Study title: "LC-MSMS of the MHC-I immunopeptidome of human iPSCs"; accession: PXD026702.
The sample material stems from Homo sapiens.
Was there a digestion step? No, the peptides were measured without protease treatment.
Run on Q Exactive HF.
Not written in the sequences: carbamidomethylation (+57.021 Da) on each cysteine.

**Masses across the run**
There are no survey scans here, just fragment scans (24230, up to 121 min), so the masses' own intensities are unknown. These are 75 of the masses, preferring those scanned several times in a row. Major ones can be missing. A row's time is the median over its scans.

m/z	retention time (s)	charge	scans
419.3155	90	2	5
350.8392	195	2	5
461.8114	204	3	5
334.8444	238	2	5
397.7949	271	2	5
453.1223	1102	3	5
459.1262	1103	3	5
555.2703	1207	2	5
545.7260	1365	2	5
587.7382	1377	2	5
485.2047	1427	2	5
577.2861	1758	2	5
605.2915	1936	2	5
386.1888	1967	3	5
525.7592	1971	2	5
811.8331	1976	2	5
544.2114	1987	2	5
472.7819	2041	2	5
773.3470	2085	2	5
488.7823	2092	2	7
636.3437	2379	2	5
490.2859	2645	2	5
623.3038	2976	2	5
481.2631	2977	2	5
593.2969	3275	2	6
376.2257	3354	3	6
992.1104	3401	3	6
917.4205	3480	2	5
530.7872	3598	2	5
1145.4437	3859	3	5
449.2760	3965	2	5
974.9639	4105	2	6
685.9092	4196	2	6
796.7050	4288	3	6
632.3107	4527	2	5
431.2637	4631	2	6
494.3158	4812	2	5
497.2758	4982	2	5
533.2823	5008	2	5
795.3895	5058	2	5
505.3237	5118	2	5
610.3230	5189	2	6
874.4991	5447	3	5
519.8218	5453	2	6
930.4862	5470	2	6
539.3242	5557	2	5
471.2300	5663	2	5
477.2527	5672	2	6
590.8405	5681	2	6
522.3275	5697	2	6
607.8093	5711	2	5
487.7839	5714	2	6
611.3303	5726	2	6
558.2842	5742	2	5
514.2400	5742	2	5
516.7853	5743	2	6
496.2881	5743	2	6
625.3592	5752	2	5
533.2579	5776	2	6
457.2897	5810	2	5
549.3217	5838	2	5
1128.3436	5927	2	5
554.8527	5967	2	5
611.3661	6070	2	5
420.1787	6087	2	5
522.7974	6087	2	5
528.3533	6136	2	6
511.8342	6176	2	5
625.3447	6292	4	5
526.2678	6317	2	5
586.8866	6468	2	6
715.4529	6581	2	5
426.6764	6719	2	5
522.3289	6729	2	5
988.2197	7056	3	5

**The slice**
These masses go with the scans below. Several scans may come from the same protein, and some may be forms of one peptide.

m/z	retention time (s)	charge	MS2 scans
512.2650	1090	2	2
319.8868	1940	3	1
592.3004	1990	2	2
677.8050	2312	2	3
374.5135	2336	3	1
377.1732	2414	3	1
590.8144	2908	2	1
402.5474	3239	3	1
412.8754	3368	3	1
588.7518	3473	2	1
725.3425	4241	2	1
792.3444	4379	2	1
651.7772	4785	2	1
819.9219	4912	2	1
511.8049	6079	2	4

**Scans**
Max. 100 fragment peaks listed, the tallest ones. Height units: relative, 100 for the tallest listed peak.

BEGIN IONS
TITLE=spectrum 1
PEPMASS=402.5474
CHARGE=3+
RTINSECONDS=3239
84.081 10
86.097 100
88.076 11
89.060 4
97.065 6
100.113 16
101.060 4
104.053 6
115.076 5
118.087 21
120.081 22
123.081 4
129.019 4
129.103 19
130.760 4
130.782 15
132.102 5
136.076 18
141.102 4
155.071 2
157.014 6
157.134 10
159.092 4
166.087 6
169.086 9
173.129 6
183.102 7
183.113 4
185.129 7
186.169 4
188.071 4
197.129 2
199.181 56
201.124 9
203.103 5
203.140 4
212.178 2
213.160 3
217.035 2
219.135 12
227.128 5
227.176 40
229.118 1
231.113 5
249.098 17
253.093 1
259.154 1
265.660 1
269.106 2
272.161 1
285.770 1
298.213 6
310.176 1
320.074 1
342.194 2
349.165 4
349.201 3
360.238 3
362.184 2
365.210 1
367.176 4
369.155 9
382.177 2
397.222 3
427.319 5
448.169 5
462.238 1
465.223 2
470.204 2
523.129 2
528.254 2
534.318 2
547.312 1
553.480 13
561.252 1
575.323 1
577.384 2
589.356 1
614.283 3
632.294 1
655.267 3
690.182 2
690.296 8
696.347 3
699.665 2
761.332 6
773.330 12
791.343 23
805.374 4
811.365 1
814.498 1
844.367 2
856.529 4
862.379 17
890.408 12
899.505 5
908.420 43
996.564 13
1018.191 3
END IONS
Candidate: no peptide assigned

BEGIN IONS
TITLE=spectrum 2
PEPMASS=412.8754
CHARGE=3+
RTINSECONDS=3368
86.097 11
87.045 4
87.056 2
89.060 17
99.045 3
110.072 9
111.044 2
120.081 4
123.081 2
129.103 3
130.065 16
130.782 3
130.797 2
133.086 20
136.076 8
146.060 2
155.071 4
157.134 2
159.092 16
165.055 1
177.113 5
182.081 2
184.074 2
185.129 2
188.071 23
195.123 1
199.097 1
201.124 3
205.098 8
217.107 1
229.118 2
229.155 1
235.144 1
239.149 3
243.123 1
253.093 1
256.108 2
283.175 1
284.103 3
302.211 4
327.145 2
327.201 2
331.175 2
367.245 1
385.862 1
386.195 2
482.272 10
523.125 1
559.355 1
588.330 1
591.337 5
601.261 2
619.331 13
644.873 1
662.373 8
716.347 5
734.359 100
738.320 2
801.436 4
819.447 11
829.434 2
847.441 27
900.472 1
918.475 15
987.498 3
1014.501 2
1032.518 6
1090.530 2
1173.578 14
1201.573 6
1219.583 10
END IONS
Candidate: RPIDHDLANW - 0.99
Fragment assignments:
| m/z | ion |
|---|---|
| 86.097 | immonium L/I |
| 87.056 | immonium N |
| 110.072 | immonium H |
| 157.134 | int LA-CO |
| 159.092 | immonium W |
| 185.129 | int LA |
| 201.124 | int ID-CO |
| 205.098 | y1 |
| 229.118 | int ID |
| 253.093 | int DH |
| 367.245 | b3 |
| 482.272 | b4 |
| 591.337 | a5 |
| 601.261 | y5-NH3 |
| 619.331 | b5 |
| 716.347 | b6-H2O |
| 734.359 | b6 |
| 738.320 | y6-NH3 |
| 819.447 | a7 |
| 829.434 | b7-H2O |
| 847.441 | b7 |
| 900.472 | b8-H2O |
| 918.475 | b8 |
| 1014.501 | b9-H2O |
| 1032.518 | b9 |

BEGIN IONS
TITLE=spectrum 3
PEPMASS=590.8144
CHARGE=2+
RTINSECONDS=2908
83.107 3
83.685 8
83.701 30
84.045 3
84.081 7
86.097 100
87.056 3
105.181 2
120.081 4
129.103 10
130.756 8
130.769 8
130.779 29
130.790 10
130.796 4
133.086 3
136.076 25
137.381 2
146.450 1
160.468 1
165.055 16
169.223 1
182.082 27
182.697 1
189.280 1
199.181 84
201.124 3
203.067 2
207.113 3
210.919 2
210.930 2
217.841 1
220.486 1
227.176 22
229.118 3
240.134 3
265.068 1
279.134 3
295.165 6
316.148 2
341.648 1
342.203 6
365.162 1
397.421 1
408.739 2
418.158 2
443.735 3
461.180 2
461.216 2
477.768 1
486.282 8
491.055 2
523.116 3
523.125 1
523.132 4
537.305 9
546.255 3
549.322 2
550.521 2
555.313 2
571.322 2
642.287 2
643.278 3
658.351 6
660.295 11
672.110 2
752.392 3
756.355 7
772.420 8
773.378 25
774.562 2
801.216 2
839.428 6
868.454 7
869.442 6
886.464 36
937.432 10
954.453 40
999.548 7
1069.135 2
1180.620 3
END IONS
Candidate: LLDSSQKNLY - 0.99
Fragment assignments:
| m/z | ion |
|---|---|
| 84.045 | immonium Q-NH3 |
| 84.081 | immonium K-NH3 |
| 86.097 | immonium L/I |
| 87.056 | immonium N |
| 136.076 | immonium Y |
| 182.082 | y1 |
| 199.181 | a2 |
| 201.124 | int LD-CO |
| 203.067 | int DS |
| 227.176 | b2 |
| 229.118 | int LD |
| 295.165 | y2 |
| 316.148 | int LDS |
| 342.203 | b3 |
| 418.158 | int DSSQ |
| 443.735 | b8^2 |
| 537.305 | y4 |
| 752.392 | y6 |
| 772.420 | b7 |
| 839.428 | y7 |
| 868.454 | b8-H2O |
| 869.442 | b8-NH3 |
| 886.464 | b8 |
| 937.432 | y8-NH3 |
| 954.453 | y8 |
| 999.548 | b9 |
| 1180.620 | precursor |

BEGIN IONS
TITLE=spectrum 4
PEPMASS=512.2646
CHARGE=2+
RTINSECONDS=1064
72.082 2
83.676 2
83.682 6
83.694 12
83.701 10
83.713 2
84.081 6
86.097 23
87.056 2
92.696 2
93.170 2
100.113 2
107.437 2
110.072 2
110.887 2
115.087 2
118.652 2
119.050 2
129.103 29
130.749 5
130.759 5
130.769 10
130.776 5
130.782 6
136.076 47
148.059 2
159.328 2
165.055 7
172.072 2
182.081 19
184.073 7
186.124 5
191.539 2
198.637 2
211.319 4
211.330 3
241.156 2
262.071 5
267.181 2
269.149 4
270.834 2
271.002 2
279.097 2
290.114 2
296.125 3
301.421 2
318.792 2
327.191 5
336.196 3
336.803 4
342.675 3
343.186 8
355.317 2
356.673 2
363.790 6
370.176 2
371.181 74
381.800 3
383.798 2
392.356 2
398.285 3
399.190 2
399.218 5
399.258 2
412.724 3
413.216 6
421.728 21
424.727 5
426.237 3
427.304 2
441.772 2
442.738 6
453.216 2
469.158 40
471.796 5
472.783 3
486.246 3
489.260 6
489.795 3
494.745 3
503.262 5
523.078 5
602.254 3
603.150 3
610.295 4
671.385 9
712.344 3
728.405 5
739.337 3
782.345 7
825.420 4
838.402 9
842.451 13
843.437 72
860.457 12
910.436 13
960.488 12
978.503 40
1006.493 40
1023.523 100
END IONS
Candidate: IKRTGDGNY - 0.99
Fragment assignments:
| m/z | ion |
|---|---|
| 84.081 | immonium K-NH3 |
| 86.097 | immonium L/I |
| 87.056 | immonium N |
| 136.076 | immonium Y |
| 182.081 | y1 |
| 279.097 | y2-NH3 |
| 296.125 | y2 |
| 327.191 | b6-H2O^2 |
| 336.196 | b6^2 |
| 398.285 | b3 |
| 412.724 | b8-H2O^2 |
| 413.216 | b8-NH3^2 |
| 421.728 | b8^2 |
| 503.262 | precursor-H2O^2 |
| 671.385 | b6 |
| 728.405 | b7 |
| 782.345 | y7 |
| 825.420 | b8-NH3 |
| 842.451 | b8 |
| 910.436 | y8 |
| 1023.523 | precursor |

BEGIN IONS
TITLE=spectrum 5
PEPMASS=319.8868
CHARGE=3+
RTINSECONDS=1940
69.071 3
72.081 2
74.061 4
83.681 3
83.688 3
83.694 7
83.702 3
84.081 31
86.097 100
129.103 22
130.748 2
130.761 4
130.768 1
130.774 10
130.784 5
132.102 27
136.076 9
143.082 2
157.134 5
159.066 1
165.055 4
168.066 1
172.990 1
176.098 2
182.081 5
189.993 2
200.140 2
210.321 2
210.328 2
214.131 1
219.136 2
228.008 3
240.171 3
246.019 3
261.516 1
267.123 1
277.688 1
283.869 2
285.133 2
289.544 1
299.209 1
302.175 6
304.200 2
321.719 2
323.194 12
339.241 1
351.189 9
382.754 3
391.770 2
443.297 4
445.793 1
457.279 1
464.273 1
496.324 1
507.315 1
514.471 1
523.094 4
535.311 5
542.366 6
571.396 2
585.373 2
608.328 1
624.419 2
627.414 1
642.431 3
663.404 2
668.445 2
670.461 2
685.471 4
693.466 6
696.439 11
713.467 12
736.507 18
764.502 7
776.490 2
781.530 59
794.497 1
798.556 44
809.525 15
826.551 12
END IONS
Candidate: KKVSKAAIL - 0.98
Fragment assignments:
| m/z | ion |
|---|---|
| 72.081 | immonium V |
| 84.081 | immonium K-NH3 |
| 86.097 | immonium L/I |
| 129.103 | b2^2 |
| 132.102 | y1 |
| 240.171 | b2-NH3 |
| 277.688 | b5-NH3^2 |
| 321.719 | b6^2 |
| 339.241 | b3-NH3 |
| 443.297 | b4 |
| 571.396 | b5 |
| 624.419 | b6-H2O |
| 642.431 | b6 |
| 685.471 | a7 |
| 696.439 | b7-NH3 |
| 713.467 | b7 |
| 798.556 | a8 |
| 809.525 | b8-NH3 |
| 826.551 | b8 |

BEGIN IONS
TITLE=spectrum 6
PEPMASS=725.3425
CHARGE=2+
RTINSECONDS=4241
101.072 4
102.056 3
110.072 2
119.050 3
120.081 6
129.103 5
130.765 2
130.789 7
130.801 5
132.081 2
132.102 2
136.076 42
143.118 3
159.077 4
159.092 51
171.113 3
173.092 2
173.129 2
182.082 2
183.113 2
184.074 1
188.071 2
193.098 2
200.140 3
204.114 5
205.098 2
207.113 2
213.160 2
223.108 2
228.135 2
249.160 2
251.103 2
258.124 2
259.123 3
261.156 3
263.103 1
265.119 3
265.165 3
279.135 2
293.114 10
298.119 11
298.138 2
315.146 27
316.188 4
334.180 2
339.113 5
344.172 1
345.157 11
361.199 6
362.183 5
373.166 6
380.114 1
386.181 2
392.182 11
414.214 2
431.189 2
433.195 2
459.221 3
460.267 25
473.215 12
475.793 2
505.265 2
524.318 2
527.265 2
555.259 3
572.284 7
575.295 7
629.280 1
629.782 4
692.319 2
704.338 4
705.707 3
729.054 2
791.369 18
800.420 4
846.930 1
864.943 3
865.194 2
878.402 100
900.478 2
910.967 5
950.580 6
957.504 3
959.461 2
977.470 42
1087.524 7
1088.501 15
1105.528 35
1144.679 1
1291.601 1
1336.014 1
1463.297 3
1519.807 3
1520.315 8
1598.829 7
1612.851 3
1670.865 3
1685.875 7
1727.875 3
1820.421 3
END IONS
Candidate: SAWQVSSEDVRW - 0.99
Fragment assignments:
| m/z | ion |
|---|---|
| 101.072 | immonium Q |
| 102.056 | immonium E |
| 159.077 | b2 |
| 159.092 | immonium W |
| 200.140 | int QV-CO |
| 205.098 | y1 |
| 228.135 | int QV |
| 258.124 | int AW |
| 315.146 | int WQ |
| 344.172 | y2-NH3 |
| 345.157 | b3 |
| 361.199 | y2 |
| 386.181 | int AWQ |
| 414.214 | int WQV |
| 431.189 | y7-NH3^2 |
| 460.267 | y3 |
| 473.215 | b4 |
| 555.259 | b5-NH3 |
| 572.284 | b5 |
| 575.295 | y4 |
| 704.338 | y5 |
| 791.369 | y6 |
| 878.402 | y7 |
| 959.461 | y8-H2O |
| 977.470 | y8 |
| 1087.524 | y9-H2O |
| 1088.501 | y9-NH3 |
| 1105.528 | y9 |
| 1291.601 | y10 |

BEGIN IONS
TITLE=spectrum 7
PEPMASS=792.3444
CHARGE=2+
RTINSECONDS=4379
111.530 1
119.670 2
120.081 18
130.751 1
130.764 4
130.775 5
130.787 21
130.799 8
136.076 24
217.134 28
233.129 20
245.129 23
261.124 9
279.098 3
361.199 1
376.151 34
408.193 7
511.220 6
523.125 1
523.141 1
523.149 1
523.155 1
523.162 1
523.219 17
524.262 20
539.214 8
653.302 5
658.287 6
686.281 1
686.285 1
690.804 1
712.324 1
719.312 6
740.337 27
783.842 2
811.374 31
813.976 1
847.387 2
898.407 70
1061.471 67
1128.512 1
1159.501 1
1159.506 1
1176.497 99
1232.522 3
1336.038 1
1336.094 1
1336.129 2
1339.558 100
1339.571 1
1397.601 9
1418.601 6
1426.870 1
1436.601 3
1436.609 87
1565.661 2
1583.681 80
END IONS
Candidate: FPYDYSASEYRW - 0.99
Fragment assignments:
| m/z | ion |
|---|---|
| 120.081 | immonium F |
| 136.076 | immonium Y |
| 217.134 | a2 |
| 233.129 | int PY-CO |
| 245.129 | b2 |
| 261.124 | int PY |
| 279.098 | int YD |
| 361.199 | y2 |
| 376.151 | int PYD |
| 408.193 | b3 |
| 523.219 | b4 |
| 524.262 | y3 |
| 539.214 | int PYDY |
| 653.302 | y4 |
| 658.287 | a5 |
| 686.281 | b5 |
| 740.337 | y5 |
| 811.374 | y6 |
| 898.407 | y7 |
| 1061.471 | y8 |
| 1176.497 | y9 |
| 1339.558 | y10 |
| 1418.601 | y11-H2O |
| 1436.609 | y11 |
| 1583.681 | precursor |

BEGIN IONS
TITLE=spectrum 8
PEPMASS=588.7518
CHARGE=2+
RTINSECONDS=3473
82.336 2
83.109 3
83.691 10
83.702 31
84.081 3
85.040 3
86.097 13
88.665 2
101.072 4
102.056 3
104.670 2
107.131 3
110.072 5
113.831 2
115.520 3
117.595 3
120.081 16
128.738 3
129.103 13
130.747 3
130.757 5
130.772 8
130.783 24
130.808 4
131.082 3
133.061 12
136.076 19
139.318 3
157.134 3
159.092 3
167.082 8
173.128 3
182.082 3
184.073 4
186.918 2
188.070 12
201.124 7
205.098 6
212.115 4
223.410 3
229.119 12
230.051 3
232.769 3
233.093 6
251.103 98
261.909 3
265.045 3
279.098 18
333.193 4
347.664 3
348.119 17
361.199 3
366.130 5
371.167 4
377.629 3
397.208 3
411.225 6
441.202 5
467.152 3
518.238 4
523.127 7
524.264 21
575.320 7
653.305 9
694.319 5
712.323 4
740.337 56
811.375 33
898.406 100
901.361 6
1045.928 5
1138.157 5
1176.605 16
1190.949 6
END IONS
Relative to scan 7, this peptide measures about 407.19 Da lighter. Recurring here: scan 7's y2, y3, y4, y5, y6 and y7. Moved by the same mass: scan 7's b5 to 279.098 (b2 here).
Candidate: DYSASEYRW - 0.99
Fragment assignments:
| m/z | ion |
|---|---|
| 102.056 | immonium E |
| 136.076 | immonium Y |
| 159.092 | immonium W |
| 205.098 | y1 |
| 251.103 | a2 |
| 279.098 | b2 |
| 348.119 | b3-H2O |
| 361.199 | y2 |
| 366.130 | b3 |
| 524.264 | y3 |
| 653.305 | y4 |
| 740.337 | y5 |
| 811.375 | y6 |
| 898.406 | y7 |

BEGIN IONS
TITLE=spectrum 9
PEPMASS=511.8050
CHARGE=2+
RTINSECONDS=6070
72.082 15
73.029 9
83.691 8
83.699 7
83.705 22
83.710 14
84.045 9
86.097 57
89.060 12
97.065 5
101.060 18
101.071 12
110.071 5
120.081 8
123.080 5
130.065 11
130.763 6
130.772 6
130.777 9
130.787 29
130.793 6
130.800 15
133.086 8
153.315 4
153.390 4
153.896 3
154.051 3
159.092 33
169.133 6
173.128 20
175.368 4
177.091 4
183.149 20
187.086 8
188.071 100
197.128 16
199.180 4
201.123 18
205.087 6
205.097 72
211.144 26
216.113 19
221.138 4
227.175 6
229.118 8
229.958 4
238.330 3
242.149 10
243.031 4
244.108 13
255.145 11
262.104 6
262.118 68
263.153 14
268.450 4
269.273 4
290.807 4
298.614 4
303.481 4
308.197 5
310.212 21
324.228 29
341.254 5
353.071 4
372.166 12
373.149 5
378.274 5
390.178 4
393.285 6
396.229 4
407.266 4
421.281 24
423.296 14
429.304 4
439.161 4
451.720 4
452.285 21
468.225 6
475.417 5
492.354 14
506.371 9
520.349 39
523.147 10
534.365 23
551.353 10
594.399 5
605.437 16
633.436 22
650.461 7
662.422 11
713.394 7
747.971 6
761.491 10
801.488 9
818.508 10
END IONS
Candidate: VPLPLLQGW - 0.99
Fragment assignments:
| m/z | ion |
|---|---|
| 72.082 | immonium V |
| 84.045 | immonium Q-NH3 |
| 86.097 | immonium L/I |
| 101.071 | immonium Q |
| 159.092 | immonium W |
| 169.133 | a2 |
| 187.086 | y1-H2O |
| 197.128 | b2 |
| 205.097 | y1 |
| 244.108 | y2-H2O |
| 262.118 | y2 |
| 308.197 | int PLP |
| 310.212 | b3 |
| 324.228 | int LPL |
| 372.166 | y3-H2O |
| 373.149 | y3-NH3 |
| 390.178 | y3 |
| 407.266 | b4 |
| 421.281 | int PLPL |
| 452.285 | int PLLQ |
| 492.354 | a5 |
| 520.349 | b5 |
| 534.365 | int PLPLL |
| 605.437 | a6 |
| 633.436 | b6 |
| 662.422 | int PLPLLQ |
| 713.394 | y6 |
| 761.491 | b7 |
| 801.488 | b8-NH3 |
| 818.508 | b8 |

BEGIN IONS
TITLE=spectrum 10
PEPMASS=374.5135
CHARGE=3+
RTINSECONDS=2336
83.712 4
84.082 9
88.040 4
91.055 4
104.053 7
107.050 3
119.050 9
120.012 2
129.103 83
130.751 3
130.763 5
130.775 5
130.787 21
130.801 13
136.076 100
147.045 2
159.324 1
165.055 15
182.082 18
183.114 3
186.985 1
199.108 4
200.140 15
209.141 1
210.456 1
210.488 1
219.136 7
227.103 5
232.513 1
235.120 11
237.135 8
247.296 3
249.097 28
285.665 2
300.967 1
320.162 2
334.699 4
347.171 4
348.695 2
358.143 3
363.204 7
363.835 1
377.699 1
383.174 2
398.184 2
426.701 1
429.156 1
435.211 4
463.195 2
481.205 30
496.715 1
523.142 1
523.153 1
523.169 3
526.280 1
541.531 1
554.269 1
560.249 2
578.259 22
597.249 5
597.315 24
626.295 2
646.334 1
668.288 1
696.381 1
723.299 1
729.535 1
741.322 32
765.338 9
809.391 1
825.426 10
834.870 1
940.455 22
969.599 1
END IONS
Candidate: AKYPHVEDY - 0.99
Fragment assignments:
| m/z | ion |
|---|---|
| 84.082 | immonium K-NH3 |
| 88.040 | immonium D |
| 136.076 | immonium Y |
| 182.082 | y1 |
| 183.114 | b2-NH3 |
| 200.140 | b2 |
| 348.695 | b6^2 |
| 363.204 | b3 |
| 398.184 | int YPH |
| 481.205 | int HVED |
| 526.280 | int KYPH |
| 578.259 | int PHVED |
| 597.315 | b5 |
| 696.381 | b6 |
| 741.322 | y6-H2O |
| 825.426 | b7 |
| 940.455 | b8 |

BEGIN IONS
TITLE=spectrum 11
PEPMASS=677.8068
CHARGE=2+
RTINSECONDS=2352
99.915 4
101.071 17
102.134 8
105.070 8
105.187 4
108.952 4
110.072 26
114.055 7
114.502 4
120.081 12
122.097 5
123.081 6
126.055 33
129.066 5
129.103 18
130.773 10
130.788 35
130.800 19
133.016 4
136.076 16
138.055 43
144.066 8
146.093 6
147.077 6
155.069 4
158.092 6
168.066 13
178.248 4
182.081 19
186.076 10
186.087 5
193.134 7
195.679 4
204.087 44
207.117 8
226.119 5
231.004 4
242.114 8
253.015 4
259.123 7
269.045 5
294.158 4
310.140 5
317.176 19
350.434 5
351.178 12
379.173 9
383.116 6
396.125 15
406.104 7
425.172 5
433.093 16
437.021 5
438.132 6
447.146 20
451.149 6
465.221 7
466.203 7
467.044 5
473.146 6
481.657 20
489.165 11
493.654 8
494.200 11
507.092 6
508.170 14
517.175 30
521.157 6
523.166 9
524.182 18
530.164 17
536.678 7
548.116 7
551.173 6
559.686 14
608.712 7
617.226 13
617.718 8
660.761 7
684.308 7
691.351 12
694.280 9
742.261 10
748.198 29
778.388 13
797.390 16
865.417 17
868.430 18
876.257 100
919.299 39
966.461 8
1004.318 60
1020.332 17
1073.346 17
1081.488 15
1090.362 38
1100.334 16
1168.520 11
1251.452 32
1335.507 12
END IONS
Candidate: WSDTSSGGPARAY - 0.90
Fragment assignments:
| m/z | ion |
|---|---|
| 136.076 | immonium Y |
| 182.081 | y1 |
| 691.351 | y7 |
| 778.388 | y8 |
| 865.417 | y9 |
| 966.461 | y10 |
| 1081.488 | y11 |
| 1168.520 | y12 |

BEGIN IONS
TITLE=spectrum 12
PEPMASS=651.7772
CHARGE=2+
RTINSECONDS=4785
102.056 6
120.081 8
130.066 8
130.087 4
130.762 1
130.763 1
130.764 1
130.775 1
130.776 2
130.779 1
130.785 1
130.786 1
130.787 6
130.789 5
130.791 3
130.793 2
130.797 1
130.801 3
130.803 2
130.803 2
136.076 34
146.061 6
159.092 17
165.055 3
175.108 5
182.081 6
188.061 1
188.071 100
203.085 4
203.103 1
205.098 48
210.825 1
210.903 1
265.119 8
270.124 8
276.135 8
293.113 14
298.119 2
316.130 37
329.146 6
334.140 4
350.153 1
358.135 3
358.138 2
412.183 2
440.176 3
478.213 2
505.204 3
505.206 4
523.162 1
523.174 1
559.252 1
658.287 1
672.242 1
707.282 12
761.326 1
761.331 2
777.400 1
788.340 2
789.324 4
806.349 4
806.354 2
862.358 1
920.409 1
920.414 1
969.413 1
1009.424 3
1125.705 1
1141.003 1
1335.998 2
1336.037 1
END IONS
Candidate: MAFQNDVYEW - 0.99
Fragment assignments:
| m/z | ion |
|---|---|
| 102.056 | immonium E |
| 120.081 | immonium F |
| 136.076 | immonium Y |
| 159.092 | immonium W |
| 203.085 | b2 |
| 205.098 | y1 |
| 265.119 | int YE-CO |
| 276.135 | int FQ |
| 293.113 | int YE |
| 316.130 | y2-H2O |
| 329.146 | int NDV |
| 334.140 | y2 |
| 350.153 | b3 |
| 358.135 | int QND |
| 478.213 | b4 |
| 505.204 | int FQND |
| 707.282 | b6 |
| 788.340 | b7-H2O |
| 789.324 | b7-NH3 |
| 806.349 | b7 |
| 969.413 | b8 |

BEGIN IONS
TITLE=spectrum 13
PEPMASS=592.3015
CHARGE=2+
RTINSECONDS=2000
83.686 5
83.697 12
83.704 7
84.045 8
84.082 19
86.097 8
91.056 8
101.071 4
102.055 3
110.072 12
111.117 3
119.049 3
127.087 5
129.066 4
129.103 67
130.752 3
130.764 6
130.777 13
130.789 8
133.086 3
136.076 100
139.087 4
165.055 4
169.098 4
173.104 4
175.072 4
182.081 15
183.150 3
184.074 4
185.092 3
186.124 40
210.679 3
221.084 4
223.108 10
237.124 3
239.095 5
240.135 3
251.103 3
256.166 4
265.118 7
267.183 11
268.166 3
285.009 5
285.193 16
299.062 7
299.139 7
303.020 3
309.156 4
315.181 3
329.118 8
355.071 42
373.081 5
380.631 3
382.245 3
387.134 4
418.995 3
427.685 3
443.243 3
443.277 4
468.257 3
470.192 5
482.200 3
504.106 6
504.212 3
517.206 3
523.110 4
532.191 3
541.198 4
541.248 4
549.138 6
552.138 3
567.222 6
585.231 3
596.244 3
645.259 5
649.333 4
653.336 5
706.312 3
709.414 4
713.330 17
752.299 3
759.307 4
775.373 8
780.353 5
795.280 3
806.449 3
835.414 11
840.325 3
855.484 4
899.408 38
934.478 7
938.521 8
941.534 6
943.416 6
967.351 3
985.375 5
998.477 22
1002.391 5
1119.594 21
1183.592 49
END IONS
Candidate: GKVWKQQM[Oxidation]Y - 0.99
Fragment assignments:
| m/z | ion |
|---|---|
| 84.045 | immonium Q-NH3 |
| 84.082 | immonium K-NH3 |
| 101.071 | immonium Q |
| 136.076 | immonium Y |
| 169.098 | b2-NH3 |
| 182.081 | y1 |
| 186.124 | b2 |
| 265.118 | y2-CH4SO |
| 267.183 | b3-H2O |
| 268.166 | b3-NH3 |
| 285.193 | b3 |
| 329.118 | y2 |
| 443.243 | int WKQ |
| 567.222 | y4-H2O |
| 585.231 | y4 |
| 649.333 | y5-CH4SO |
| 709.414 | b6-H2O |
| 713.330 | y5 |
| 835.414 | y6-CH4SO |
| 855.484 | b7 |
| 899.408 | y6 |
| 934.478 | y7-CH4SO |
| 938.521 | b8-CH4SO |
| 998.477 | y7 |
| 1183.592 | precursor |

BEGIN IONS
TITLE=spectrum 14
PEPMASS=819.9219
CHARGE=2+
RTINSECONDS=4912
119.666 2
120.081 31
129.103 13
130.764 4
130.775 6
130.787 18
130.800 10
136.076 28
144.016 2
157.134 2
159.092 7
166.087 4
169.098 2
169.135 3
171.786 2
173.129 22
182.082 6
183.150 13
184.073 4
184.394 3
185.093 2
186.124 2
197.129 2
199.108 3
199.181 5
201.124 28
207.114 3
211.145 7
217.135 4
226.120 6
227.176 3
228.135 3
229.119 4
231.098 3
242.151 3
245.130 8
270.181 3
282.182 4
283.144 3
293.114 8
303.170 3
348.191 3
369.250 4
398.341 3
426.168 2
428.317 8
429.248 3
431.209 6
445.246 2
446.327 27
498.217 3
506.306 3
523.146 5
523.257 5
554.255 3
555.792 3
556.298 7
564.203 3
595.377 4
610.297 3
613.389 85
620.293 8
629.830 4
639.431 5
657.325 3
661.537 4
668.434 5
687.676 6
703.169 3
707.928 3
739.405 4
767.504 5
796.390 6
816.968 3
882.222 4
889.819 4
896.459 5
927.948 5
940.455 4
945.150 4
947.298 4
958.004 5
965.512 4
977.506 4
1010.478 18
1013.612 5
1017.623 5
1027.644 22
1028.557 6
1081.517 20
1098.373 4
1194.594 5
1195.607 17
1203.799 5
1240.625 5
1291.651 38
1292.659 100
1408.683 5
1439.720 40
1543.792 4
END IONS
Candidate: TVFPLADVSRIEEY - 0.99
Fragment assignments:
| m/z | ion |
|---|---|
| 120.081 | immonium F |
| 136.076 | immonium Y |
| 173.129 | a2 |
| 182.082 | y1 |
| 201.124 | b2 |
| 282.182 | int PLA |
| 293.114 | y2-H2O |
| 348.191 | b3 |
| 429.248 | int FPLA |
| 445.246 | b4 |
| 796.390 | y6 |
| 1010.478 | y8 |
| 1081.517 | y9 |
| 1194.594 | y10 |
| 1291.651 | y11 |

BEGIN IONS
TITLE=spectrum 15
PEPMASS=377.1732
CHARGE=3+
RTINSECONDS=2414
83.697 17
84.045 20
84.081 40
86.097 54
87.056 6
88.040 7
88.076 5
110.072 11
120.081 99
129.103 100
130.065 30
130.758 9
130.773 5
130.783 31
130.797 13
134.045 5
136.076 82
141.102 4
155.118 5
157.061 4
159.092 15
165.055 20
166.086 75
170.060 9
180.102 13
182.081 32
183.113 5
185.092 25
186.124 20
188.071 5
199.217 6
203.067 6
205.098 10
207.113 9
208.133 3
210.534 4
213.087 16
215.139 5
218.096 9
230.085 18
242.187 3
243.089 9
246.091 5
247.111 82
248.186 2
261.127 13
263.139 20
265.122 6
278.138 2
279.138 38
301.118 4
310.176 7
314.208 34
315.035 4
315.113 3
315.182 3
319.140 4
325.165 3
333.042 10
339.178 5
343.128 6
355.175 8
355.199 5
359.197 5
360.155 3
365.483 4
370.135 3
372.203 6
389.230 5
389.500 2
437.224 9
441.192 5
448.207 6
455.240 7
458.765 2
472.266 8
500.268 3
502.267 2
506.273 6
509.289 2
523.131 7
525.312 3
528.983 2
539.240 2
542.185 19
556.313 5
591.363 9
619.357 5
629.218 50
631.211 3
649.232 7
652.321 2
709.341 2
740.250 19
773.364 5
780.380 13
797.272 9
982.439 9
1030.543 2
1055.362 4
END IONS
Candidate: FSDAGPHVHY - 0.99
Fragment assignments:
| m/z | ion |
|---|---|
| 88.040 | immonium D |
| 110.072 | immonium H |
| 120.081 | immonium F |
| 136.076 | immonium Y |
| 182.081 | y1 |
| 207.113 | a2 |
| 278.138 | y4^2 |
| 319.140 | y2 |
| 355.175 | y6^2 |
| 448.207 | y8^2 |
| 652.321 | y5 |
| 709.341 | y6 |
| 780.380 | y7 |
| 982.439 | y9 |

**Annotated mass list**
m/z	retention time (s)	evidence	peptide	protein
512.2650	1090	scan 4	IKRTGDGNY	SCD
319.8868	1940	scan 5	KKVSKAAIL	SCD
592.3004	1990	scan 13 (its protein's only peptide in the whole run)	GKVWKQQM[Oxidation]Y	RBMS1 (rests on one peptide)
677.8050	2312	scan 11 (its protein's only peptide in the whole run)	WSDTSSGGPARAY	SEC61A1 (rests on one peptide)
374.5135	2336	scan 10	AKYPHVEDY	PSME3
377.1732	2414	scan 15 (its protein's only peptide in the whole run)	FSDAGPHVHY	FGF19 (rests on one peptide)
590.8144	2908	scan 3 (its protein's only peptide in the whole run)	LLDSSQKNLY	ZNF669 (rests on one peptide)
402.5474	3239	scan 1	unlabelled	-
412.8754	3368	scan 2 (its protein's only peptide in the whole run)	RPIDHDLANW	BCAR1 (rests on one peptide)
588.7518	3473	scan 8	DYSASEYRW	SCD
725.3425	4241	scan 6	SAWQVSSEDVRW	LAS1L
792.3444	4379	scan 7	FPYDYSASEYRW	SCD
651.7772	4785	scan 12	MAFQNDVYEW	SCD
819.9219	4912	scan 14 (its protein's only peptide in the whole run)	TVFPLADVSRIEEY	CEMIP2 (rests on one peptide)
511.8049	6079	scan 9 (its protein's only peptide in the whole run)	VPLPLLQGW	MAL2 (rests on one peptide)

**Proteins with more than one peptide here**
- Scans 4, 5, 7, 8 and 12: 5 peptides of Stearoyl-CoA desaturase (SCD, O00767). These scans cover residues 144-153, 304-315, 337-345 and 348-356 of its 359 residues.